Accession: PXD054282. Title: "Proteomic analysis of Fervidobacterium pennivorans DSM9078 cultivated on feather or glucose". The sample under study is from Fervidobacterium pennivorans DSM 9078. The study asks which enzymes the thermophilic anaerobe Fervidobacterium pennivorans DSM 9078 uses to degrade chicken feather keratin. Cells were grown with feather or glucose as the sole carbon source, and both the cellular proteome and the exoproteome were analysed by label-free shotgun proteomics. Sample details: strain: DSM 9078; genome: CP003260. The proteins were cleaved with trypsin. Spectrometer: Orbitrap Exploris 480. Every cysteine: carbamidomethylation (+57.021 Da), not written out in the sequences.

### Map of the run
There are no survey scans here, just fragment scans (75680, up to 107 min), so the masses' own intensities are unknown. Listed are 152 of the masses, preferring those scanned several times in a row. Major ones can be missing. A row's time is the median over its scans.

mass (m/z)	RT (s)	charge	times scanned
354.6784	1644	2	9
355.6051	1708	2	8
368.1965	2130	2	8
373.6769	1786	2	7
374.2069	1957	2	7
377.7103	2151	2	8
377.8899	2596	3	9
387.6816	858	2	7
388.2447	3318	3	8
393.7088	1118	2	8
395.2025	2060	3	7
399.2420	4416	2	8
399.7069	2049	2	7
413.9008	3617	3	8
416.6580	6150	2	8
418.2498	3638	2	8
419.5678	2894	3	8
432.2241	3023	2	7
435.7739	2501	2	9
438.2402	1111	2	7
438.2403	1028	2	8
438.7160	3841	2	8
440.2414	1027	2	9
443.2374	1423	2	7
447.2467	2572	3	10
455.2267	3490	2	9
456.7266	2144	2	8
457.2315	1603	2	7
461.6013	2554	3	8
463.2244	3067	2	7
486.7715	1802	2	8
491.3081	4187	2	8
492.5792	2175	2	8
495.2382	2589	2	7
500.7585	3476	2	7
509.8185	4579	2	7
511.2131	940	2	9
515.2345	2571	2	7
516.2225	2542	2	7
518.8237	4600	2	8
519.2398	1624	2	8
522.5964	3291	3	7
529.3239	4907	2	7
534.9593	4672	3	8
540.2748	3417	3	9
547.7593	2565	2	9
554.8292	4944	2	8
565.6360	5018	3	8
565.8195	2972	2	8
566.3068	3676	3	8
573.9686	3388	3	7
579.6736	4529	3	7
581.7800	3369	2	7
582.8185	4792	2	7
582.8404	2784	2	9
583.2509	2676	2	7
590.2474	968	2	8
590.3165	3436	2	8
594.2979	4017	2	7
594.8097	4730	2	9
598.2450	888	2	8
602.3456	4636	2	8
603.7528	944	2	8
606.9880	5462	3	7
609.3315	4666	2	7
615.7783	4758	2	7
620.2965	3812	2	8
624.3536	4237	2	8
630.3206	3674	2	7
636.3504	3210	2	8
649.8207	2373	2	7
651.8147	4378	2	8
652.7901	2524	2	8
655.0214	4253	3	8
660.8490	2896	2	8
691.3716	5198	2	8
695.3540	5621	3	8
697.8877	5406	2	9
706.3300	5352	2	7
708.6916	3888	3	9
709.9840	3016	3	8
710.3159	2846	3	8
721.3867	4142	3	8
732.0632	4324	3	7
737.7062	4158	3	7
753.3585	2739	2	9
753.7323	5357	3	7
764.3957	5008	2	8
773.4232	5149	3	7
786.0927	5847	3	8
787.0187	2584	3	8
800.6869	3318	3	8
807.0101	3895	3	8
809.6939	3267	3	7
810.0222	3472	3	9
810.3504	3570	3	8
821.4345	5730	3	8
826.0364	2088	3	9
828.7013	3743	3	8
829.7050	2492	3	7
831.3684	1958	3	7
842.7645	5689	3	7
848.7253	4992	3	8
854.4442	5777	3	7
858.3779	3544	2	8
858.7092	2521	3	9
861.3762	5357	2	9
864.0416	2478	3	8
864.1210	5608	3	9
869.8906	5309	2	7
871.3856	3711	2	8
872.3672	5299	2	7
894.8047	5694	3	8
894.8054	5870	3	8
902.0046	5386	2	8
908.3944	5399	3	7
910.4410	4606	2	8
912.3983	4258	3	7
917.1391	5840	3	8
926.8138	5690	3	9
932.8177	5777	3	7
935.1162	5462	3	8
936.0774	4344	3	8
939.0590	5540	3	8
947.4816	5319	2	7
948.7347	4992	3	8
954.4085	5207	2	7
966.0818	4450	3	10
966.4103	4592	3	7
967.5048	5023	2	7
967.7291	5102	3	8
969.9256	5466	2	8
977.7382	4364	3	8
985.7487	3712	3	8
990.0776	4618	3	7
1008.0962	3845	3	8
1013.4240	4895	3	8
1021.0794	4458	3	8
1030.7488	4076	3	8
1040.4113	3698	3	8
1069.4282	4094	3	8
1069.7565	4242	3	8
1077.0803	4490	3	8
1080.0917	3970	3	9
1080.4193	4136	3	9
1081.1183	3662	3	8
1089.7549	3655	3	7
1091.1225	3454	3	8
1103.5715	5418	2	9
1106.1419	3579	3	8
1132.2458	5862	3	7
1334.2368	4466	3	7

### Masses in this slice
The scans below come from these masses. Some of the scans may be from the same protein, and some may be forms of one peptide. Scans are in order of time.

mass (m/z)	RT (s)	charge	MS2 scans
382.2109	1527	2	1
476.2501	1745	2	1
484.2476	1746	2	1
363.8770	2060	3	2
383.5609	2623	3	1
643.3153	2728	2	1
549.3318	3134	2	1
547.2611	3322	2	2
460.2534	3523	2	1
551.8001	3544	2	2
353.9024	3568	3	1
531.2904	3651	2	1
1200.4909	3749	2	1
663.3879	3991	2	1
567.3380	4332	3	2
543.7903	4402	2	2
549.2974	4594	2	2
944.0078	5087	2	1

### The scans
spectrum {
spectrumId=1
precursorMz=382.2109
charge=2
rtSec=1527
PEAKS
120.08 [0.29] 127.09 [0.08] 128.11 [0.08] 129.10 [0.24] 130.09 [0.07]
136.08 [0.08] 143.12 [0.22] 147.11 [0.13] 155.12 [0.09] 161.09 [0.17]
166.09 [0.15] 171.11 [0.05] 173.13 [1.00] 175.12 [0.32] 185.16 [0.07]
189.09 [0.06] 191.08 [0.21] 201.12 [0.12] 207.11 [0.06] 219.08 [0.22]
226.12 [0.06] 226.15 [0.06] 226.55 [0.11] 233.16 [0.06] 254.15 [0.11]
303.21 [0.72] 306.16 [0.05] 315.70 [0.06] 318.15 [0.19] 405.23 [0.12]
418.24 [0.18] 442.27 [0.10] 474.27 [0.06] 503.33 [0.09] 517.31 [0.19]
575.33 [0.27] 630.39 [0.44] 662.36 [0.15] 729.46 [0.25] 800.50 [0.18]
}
Candidate: TSGLVMR
Confidence: secure
Protein: Transcriptional regulator (Ferpe_0781, H9UBK5)
Labelled peaks:
161.09 → a2
175.12 → y1
189.09 → b2
306.16 → y2
405.23 → y3
575.33 → y5
662.36 → y6

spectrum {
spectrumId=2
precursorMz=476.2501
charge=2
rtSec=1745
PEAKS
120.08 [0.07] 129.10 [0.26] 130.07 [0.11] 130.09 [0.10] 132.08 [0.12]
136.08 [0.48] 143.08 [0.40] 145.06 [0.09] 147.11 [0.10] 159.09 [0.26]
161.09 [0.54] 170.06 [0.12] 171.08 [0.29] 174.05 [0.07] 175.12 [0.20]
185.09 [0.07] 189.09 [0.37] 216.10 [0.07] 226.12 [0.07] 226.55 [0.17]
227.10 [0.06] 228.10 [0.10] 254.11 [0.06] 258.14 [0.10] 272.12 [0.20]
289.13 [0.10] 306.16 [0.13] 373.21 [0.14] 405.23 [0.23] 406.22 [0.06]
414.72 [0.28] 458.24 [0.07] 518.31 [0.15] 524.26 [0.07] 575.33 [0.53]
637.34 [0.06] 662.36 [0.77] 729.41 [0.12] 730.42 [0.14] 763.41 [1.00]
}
Against scan 1, the neutral mass is about 188.08 Da heavier. The peaks in common include scan 1's y1, y2, y3, y5 and y6.
Candidate: STTSGLVMR
Confidence: secure
Protein: Transcriptional regulator (Ferpe_0781, H9UBK5)
Labelled peaks:
145.06 → SG internal
161.09 → a2
171.08 → b2-H2O
175.12 → y1
189.09 → b2
258.14 → SGL internal
272.12 → b3-H2O
289.13 → y2-NH3
306.16 → y2
373.21 → y7-H2O²⁺
405.23 → y3
518.31 → y4
575.33 → y5
662.36 → y6
763.41 → y7

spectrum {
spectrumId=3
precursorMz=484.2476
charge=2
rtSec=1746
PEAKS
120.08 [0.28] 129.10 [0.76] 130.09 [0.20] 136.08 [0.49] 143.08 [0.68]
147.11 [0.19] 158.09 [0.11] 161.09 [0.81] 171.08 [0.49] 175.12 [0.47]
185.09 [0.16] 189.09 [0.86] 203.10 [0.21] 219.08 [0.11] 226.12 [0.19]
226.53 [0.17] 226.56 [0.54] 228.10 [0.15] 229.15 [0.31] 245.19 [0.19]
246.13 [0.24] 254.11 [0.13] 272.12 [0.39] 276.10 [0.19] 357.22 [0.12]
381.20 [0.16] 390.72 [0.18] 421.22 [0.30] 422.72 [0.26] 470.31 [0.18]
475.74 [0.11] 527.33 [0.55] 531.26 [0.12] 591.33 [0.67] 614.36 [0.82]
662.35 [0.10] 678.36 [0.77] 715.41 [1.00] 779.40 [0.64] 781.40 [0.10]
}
Relative to scan 2, the neutral mass is about 16.00 Da heavier. Recurring here: that scan's b2 and y1. Shifted by that mass: that scan's y3 to 421.22, y5 to 591.33, y6 to 678.36, y7 to 779.40.
Candidate: STTSGLVM[Oxidation]R
Confidence: secure
Protein: Transcriptional regulator (Ferpe_0781, H9UBK5)
Labelled peaks:
158.09 → y1-NH3
161.09 → a2
171.08 → b2-H2O
175.12 → y1
189.09 → b2
272.12 → b3-H2O
357.22 → y3-CH4SO
381.20 → y7-H2O²⁺
421.22 → y3
470.31 → y4-CH4SO
527.33 → y5-CH4SO
591.33 → y5
614.36 → y6-CH4SO
678.36 → y6
715.41 → y7-CH4SO
779.40 → y7

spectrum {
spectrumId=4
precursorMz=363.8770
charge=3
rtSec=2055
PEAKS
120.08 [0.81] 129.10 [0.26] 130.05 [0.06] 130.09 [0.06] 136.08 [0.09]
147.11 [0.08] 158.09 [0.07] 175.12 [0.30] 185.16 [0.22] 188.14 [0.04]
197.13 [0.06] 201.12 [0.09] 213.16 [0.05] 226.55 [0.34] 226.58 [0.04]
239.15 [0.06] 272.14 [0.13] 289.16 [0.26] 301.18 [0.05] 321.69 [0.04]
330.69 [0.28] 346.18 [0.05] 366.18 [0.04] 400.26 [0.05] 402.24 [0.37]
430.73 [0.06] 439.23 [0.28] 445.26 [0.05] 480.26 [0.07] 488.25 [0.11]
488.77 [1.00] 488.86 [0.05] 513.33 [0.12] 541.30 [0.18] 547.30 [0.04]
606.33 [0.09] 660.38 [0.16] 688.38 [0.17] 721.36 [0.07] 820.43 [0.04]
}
Candidate: LVRDGFLNR
Confidence: secure
Protein: Transcriptional regulator (Ferpe_0781, H9UBK5)
Labelled peaks:
120.08 → Imm-F
158.09 → y1-NH3
175.12 → y1
185.16 → a2
213.16 → b2
272.14 → y2-NH3
289.16 → y2
402.24 → y3
430.73 → y7-NH3²⁺
439.23 → y7²⁺
480.26 → y8-NH3²⁺
488.77 → y8²⁺
541.30 → b5
606.33 → y5
660.38 → a6
688.38 → b6
721.36 → y6

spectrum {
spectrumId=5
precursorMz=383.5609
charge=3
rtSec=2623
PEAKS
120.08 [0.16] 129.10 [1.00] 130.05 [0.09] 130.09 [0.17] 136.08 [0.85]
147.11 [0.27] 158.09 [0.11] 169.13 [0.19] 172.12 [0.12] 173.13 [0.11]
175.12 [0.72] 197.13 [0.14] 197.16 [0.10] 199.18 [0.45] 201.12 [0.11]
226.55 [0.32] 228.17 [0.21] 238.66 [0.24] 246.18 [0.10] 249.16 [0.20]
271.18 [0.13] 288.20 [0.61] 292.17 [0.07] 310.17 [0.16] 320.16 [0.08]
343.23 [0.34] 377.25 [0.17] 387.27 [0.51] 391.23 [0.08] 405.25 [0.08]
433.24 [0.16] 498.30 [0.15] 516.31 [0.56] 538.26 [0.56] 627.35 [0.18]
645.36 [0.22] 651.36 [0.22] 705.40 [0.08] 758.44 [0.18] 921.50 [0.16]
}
Candidate: VKYIEEVIR
Confidence: secure
Protein: Transcriptional regulator (Ferpe_0781, H9UBK5)
Labelled peaks:
136.08 → Imm-Y
158.09 → y1-NH3
175.12 → y1
228.17 → b2
271.18 → y2-NH3
288.20 → y2
292.17 → KY internal
387.27 → y3
391.23 → b3
405.25 → KYI internal
498.30 → y4-H2O
516.31 → y4
627.35 → y5-H2O
645.36 → y5
758.44 → y6
921.50 → y7

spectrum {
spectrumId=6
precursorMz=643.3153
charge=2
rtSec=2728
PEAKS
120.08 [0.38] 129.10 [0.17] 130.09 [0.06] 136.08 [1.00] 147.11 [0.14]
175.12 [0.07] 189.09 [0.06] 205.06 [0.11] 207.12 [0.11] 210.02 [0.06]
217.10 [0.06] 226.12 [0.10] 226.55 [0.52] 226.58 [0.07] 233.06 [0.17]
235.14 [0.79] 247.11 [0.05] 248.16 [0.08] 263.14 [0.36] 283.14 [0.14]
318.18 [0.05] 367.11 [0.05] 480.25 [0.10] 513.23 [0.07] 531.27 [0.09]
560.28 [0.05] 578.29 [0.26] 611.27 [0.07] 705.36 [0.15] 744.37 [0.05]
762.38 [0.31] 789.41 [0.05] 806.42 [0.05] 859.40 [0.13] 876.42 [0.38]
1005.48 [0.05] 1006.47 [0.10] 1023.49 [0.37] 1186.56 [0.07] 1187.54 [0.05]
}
Candidate: VYFNGPQTMTK
Confidence: secure
Protein: Transcriptional regulator (Ferpe_0781, H9UBK5)
Labelled peaks:
120.08 → Imm-F
129.10 → y1-H2O
130.09 → y1-NH3
136.08 → Imm-Y
147.11 → y1
226.12 → PQ internal
235.14 → a2
248.16 → y2
263.14 → b2
480.25 → y4
705.36 → y6
744.37 → y7-H2O
762.38 → y7
859.40 → y8-NH3
876.42 → y8
1005.48 → y9-H2O
1006.47 → y9-NH3
1023.49 → y9
1186.56 → y10

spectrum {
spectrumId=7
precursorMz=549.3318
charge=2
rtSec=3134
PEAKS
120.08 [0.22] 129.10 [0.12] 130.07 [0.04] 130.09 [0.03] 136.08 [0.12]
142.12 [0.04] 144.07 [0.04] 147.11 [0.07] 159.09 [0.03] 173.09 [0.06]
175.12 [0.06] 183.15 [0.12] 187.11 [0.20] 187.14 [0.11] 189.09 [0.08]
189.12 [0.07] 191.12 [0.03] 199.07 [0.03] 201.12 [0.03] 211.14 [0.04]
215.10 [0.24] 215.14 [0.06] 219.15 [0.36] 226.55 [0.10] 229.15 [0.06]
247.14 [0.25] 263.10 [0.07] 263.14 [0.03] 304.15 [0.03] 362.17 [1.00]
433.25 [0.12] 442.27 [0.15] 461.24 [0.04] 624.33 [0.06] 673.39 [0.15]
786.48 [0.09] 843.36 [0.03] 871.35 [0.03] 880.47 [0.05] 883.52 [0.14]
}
Candidate: ITPLGEQVIK
Confidence: probable
Protein: Transcriptional regulator (Ferpe_0781, H9UBK5)
Labelled peaks:
129.10 → y1-H2O
130.09 → y1-NH3
147.11 → y1
187.14 → a2
215.14 → b2
442.27 → y8²⁺
673.39 → y6
786.48 → y7
883.52 → y8

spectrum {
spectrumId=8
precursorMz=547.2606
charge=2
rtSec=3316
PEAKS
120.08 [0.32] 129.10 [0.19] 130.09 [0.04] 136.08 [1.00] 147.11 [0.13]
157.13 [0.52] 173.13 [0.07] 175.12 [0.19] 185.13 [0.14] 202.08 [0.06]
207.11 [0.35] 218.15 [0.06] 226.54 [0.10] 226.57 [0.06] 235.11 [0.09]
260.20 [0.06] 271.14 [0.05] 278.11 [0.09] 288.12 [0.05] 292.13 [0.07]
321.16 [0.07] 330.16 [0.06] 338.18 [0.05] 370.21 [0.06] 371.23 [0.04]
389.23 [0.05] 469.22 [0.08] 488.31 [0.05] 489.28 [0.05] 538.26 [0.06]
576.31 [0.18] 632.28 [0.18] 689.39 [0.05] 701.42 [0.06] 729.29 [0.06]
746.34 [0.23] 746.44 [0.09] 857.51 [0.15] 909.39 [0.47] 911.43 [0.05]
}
Candidate: ALYNYMYR
Confidence: secure
Protein: Flagellar secretion chaperone FliS (Ferpe_1033, U3GJS3)
Labelled peaks:
136.08 → Imm-Y
157.13 → a2
175.12 → y1
185.13 → b2
278.11 → YN internal
321.16 → y2-NH3
338.18 → y2
469.22 → y3
632.28 → y4
909.39 → y6

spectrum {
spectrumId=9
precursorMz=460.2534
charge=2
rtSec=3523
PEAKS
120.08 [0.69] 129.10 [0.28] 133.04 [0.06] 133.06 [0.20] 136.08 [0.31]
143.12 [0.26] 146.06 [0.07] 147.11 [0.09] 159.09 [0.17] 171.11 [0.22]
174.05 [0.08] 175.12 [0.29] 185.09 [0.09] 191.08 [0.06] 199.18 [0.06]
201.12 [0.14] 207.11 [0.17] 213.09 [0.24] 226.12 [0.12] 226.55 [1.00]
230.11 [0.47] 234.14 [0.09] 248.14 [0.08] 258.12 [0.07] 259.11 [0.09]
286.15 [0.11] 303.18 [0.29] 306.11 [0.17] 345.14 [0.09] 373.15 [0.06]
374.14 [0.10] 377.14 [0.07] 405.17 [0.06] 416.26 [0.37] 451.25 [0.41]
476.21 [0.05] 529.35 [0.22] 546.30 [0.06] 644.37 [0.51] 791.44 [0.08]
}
Candidate: QFDLLQR
Confidence: secure
Protein: Transcriptional regulator (Ferpe_0781, H9UBK5)
Labelled peaks:
120.08 → Imm-F
175.12 → y1
248.14 → a2
258.12 → b2-H2O
259.11 → b2-NH3
303.18 → y2
373.15 → b3-H2O
374.14 → b3-NH3
416.26 → y3
451.25 → precursor-H2O²⁺
529.35 → y4
644.37 → y5
791.44 → y6

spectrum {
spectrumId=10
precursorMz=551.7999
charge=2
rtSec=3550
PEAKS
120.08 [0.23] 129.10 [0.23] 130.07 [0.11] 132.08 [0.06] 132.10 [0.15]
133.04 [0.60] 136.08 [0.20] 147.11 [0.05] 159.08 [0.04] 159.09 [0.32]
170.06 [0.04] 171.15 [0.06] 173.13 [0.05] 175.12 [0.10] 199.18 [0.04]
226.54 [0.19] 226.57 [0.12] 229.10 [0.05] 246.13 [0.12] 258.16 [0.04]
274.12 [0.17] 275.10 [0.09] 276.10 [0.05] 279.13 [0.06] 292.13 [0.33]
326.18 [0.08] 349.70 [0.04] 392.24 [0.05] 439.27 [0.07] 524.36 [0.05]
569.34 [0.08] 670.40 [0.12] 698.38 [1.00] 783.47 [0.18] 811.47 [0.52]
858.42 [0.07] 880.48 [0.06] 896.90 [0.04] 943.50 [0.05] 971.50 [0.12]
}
Candidate: LIRGEEICL
Confidence: secure
Protein: Uncharacterized protein (Ferpe_1044, H9UCA8)
Labelled peaks:
132.10 → y1
133.04 → Imm-C(cam)
199.18 → a2
274.12 → y2-H2O
292.13 → y2
349.70 → b6²⁺
569.34 → b5
698.38 → b6
783.47 → a7
811.47 → b7
858.42 → y7-H2O
943.50 → a8
971.50 → b8

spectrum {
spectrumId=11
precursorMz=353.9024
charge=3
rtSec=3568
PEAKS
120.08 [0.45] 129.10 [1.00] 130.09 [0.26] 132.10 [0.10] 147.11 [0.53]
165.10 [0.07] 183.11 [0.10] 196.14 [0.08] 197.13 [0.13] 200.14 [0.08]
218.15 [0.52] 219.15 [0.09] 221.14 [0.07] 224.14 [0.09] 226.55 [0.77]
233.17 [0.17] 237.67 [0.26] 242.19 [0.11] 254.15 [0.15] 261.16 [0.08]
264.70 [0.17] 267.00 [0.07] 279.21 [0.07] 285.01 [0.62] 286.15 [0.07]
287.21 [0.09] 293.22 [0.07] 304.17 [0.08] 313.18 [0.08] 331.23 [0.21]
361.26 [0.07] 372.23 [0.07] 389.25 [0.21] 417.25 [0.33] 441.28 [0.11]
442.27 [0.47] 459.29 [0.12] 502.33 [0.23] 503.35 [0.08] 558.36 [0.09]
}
Candidate: LKFLVQLAK
Confidence: secure
Protein: Uncharacterized protein (Ferpe_1044, H9UCA8)
Labelled peaks:
120.08 → Imm-F
129.10 → y1-H2O
130.09 → y1-NH3
147.11 → y1
200.14 → y2-H2O
218.15 → y2
242.19 → b2
313.18 → QLA internal
331.23 → y3
361.26 → a3
372.23 → b3-NH3
389.25 → b3
441.28 → y4-H2O
442.27 → y4-NH3
459.29 → y4
502.33 → b4
558.36 → y5

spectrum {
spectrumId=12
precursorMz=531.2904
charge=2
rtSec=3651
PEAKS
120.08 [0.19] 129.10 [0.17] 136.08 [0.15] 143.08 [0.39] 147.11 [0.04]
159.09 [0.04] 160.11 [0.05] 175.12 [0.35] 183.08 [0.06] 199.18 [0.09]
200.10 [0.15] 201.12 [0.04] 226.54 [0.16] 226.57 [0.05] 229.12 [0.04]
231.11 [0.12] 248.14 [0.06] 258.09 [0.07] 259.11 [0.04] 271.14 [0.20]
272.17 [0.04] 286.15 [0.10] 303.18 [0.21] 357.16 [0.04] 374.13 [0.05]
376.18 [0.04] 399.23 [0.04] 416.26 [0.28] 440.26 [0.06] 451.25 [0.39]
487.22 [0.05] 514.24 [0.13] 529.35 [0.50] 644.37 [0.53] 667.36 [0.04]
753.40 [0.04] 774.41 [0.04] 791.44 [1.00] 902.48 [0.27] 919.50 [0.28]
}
Relative to scan 9, the neutral mass is about 142.07 Da heavier. Shared peaks include scan 9's y1, y2, y3, y4, y5 and y6.
Candidate: AAQFDLLQR
Confidence: secure
Protein: Transcriptional regulator (Ferpe_0781, H9UBK5)
Labelled peaks:
120.08 → Imm-F
143.08 → b2
175.12 → y1
200.10 → AQ internal
201.12 → DL-CO internal
229.12 → DL internal
271.14 → b3
286.15 → y2-NH3
303.18 → y2
399.23 → y3-NH3
416.26 → y3
451.25 → y7-H2O²⁺
529.35 → y4
644.37 → y5
774.41 → y6-NH3
791.44 → y6
902.48 → y7-NH3
919.50 → y7

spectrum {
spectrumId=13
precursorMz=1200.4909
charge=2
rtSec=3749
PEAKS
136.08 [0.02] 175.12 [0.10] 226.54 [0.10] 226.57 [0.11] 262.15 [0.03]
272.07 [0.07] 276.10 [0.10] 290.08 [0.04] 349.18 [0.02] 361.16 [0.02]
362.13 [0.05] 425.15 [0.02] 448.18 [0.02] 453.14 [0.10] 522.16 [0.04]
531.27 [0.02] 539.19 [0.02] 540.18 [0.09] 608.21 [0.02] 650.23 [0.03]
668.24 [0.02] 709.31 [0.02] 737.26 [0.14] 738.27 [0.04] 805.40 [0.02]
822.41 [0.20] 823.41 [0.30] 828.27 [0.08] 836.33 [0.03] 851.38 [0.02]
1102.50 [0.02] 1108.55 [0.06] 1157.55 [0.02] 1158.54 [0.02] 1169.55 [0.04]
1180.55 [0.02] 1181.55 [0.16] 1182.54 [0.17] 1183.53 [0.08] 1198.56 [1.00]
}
Candidate: no reliable match

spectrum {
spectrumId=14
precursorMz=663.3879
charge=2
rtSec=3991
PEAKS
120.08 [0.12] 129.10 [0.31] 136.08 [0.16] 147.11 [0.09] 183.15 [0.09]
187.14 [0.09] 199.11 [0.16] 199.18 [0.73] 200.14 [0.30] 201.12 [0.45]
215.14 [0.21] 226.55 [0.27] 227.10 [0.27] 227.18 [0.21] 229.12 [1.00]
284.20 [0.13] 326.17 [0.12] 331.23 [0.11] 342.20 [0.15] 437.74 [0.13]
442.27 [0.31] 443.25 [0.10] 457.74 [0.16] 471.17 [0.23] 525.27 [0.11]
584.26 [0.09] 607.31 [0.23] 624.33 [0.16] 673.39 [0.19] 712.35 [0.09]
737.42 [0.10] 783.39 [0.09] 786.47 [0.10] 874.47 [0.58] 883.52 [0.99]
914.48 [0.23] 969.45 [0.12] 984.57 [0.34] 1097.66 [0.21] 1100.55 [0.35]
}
Against scan 7, the neutral mass is about 228.11 Da heavier. The peaks in common include that scan's y1, y6, y7, y8 and y8²⁺. Shifted by that mass: scan 7's b2 to 443.25 (b4 here).
Candidate: VEITPLGEQVIK
Confidence: secure
Protein: Transcriptional regulator (Ferpe_0781, H9UBK5)
Labelled peaks:
129.10 → y1-H2O
147.11 → y1
201.12 → a2
229.12 → b2
342.20 → b3
442.27 → y8²⁺
443.25 → b4
525.27 → PLGEQ internal
624.33 → PLGEQV internal
673.39 → y6
786.47 → y7
883.52 → y8
984.57 → y9
1097.66 → y10

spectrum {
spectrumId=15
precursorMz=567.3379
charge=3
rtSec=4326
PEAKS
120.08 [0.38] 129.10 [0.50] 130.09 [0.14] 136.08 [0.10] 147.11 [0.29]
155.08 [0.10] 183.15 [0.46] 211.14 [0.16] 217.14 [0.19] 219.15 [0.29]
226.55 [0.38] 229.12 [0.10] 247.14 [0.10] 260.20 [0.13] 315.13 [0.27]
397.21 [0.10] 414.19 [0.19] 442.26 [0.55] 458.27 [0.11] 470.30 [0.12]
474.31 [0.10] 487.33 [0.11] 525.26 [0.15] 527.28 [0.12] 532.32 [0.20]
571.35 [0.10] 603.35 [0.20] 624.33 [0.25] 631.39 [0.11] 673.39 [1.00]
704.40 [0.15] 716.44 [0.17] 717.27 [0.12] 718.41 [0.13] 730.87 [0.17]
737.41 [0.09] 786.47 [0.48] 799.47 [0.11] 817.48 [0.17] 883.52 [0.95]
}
Against scan 14, this peptide measures about 374.23 Da heavier. Shared peaks include that scan's y1, y6, y7, y8 and y8²⁺. Shifted by that mass: that scan's b2 to 603.35 (b5 here), b3 to 716.44 (b6 here), b4 to 817.48 (b7 here).
Candidate: VFKVEITPLGEQVIK
Confidence: secure
Protein: Transcriptional regulator (Ferpe_0781, H9UBK5)
Labelled peaks:
120.08 → Imm-F
129.10 → y1-H2O
130.09 → y1-NH3
147.11 → y1
183.15 → PL-CO internal
211.14 → PL internal
219.15 → a2
229.12 → VE internal
247.14 → b2
260.20 → y2
315.13 → GEQ internal
397.21 → PLGE internal
442.26 → y8²⁺
470.30 → y4-NH3
474.31 → b4
525.26 → PLGEQ internal
603.35 → b5
624.33 → PLGEQV internal
673.39 → y6
716.44 → b6
786.47 → y7
799.47 → b7-H2O
817.48 → b7
883.52 → y8

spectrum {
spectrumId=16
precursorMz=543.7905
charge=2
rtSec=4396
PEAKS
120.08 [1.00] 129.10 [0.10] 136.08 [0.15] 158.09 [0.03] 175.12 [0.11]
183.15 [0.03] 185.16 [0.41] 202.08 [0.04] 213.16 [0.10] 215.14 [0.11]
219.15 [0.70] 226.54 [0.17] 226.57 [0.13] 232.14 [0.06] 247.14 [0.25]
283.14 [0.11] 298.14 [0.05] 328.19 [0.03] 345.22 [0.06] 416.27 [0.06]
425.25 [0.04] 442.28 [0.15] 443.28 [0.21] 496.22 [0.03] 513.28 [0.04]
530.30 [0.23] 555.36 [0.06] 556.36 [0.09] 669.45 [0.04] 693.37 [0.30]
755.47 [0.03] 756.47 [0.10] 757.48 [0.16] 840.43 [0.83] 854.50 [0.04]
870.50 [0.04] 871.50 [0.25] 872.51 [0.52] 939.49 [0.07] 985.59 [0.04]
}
Candidate: FVFYNALGR
Confidence: secure
Protein: Uncharacterized protein (Ferpe_1044, H9UCA8)
Labelled peaks:
120.08 → Imm-F
136.08 → Imm-Y
158.09 → y1-NH3
175.12 → y1
219.15 → a2
232.14 → y2
247.14 → b2
328.19 → y3-NH3
345.22 → y3
513.28 → y5-NH3
530.30 → y5
693.37 → y6
840.43 → y7

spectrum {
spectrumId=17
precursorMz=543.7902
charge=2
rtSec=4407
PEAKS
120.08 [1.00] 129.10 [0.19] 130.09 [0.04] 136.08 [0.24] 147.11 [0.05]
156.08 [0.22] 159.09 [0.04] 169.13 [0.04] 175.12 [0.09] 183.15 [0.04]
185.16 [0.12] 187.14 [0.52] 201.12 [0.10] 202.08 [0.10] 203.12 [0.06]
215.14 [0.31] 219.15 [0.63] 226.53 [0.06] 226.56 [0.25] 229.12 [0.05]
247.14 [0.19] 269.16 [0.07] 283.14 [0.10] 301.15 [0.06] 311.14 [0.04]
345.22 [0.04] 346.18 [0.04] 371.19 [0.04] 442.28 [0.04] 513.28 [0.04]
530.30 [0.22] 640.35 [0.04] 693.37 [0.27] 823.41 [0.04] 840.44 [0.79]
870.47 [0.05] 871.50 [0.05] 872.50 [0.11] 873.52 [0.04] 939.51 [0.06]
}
The same precursor as scan 16 and at about the same time. Shared peaks include that scan's b2, y1, y3, y5, y6 and y7.
Candidate: FVFYNALGR
Confidence: secure
Protein: Uncharacterized protein (Ferpe_1044, H9UCA8)
Labelled peaks:
120.08 → Imm-F
136.08 → Imm-Y
175.12 → y1
219.15 → a2
247.14 → b2
283.14 → FY-CO internal
311.14 → FY internal
345.22 → y3
513.28 → y5-NH3
530.30 → y5
693.37 → y6
823.41 → y7-NH3
840.44 → y7
939.51 → y8

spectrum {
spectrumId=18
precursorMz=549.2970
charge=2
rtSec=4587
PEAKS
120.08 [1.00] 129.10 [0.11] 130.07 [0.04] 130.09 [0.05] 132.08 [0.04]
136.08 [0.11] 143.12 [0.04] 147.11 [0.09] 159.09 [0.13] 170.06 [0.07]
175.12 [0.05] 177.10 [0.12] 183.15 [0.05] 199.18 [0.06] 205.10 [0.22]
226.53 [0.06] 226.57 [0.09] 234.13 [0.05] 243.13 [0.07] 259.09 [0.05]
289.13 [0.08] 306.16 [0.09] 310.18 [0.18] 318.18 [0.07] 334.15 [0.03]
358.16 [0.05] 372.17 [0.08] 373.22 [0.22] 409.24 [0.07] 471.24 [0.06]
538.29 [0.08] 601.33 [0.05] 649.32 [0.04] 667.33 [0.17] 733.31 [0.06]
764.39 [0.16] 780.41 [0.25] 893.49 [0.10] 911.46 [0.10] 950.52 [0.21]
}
Candidate: FGLLEEVYK
Confidence: secure
Protein: Uncharacterized protein (Ferpe_1044, H9UCA8)
Labelled peaks:
120.08 → Imm-F
129.10 → y1-H2O
130.09 → y1-NH3
136.08 → Imm-Y
147.11 → y1
177.10 → a2
205.10 → b2
243.13 → LE internal
259.09 → EE internal
310.18 → y2
318.18 → b3
358.16 → EEV internal
372.17 → LEE internal
409.24 → y3
471.24 → LEEV internal
538.29 → y4
649.32 → y5-H2O
667.33 → y5
780.41 → y6
893.49 → y7
950.52 → y8

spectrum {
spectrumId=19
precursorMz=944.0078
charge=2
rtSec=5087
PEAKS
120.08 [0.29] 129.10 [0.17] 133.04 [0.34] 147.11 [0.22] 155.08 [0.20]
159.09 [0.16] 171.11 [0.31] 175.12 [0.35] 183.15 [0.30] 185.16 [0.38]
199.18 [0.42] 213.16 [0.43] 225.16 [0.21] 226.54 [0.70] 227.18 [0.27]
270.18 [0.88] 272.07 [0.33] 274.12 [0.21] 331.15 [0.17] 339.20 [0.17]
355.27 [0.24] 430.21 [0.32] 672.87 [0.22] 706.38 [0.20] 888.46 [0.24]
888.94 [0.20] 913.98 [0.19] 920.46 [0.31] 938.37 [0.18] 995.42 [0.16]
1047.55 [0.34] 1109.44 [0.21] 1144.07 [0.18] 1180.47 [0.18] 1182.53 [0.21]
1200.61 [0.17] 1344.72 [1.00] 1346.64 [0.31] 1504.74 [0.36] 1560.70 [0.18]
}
Candidate: IGVICPTVNQVSMVLEK
Confidence: probable
Protein: tRNA (adenine(58)-N(1))-methyltransferase TrmI (Ferpe_1947, H9UEQ3)
Labelled peaks:
129.10 → y1-H2O
133.04 → Imm-C(cam)
147.11 → y1
171.11 → b2
270.18 → b3
430.21 → GVIC internal
672.87 → y12²⁺
706.38 → y6
1047.55 → y9
1344.72 → y12
1504.74 → y13

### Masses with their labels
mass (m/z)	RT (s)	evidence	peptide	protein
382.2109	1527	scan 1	TSGLVMR	Transcriptional regulator (H9UBK5)
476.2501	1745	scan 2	STTSGLVMR	Transcriptional regulator (H9UBK5)
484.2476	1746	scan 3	STTSGLVM[Oxidation]R	Transcriptional regulator (H9UBK5)
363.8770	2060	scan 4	LVRDGFLNR	Transcriptional regulator (H9UBK5)
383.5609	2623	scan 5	VKYIEEVIR	Transcriptional regulator (H9UBK5)
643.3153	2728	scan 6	VYFNGPQTMTK	Transcriptional regulator (H9UBK5)
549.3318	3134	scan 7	ITPLGEQVIK	Transcriptional regulator (H9UBK5)
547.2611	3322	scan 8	ALYNYMYR	Flagellar secretion chaperone FliS (U3GJS3)
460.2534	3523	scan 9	QFDLLQR	Transcriptional regulator (H9UBK5)
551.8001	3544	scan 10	LIRGEEICL	Uncharacterized protein (H9UCA8)
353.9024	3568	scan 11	LKFLVQLAK	Uncharacterized protein (H9UCA8)
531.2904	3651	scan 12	AAQFDLLQR	Transcriptional regulator (H9UBK5)
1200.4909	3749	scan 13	no label	-
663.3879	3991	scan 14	VEITPLGEQVIK	Transcriptional regulator (H9UBK5)
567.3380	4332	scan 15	VFKVEITPLGEQVIK	Transcriptional regulator (H9UBK5)
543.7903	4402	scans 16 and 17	FVFYNALGR	Uncharacterized protein (H9UCA8)
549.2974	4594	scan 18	FGLLEEVYK	Uncharacterized protein (H9UCA8)
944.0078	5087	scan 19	IGVICPTVNQVSMVLEK	tRNA (adenine(58)-N(1))-methyltransferase TrmI (H9UEQ3)

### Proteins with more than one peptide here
- Scans 1, 2, 3, 4, 5, 6, 7, 9, 12, 14 and 15: 10 peptides of Transcriptional regulator (Ferpe_0781, H9UBK5). These scans cover residues 46-65, 75-92, 101-115 and 122-130 of its 154 residues.
- Scans 10, 11, 16, 17 and 18: 4 peptides of Uncharacterized protein (Ferpe_1044, H9UCA8). These scans cover residues 29-37, 44-61 and 174-182 of its 182 residues.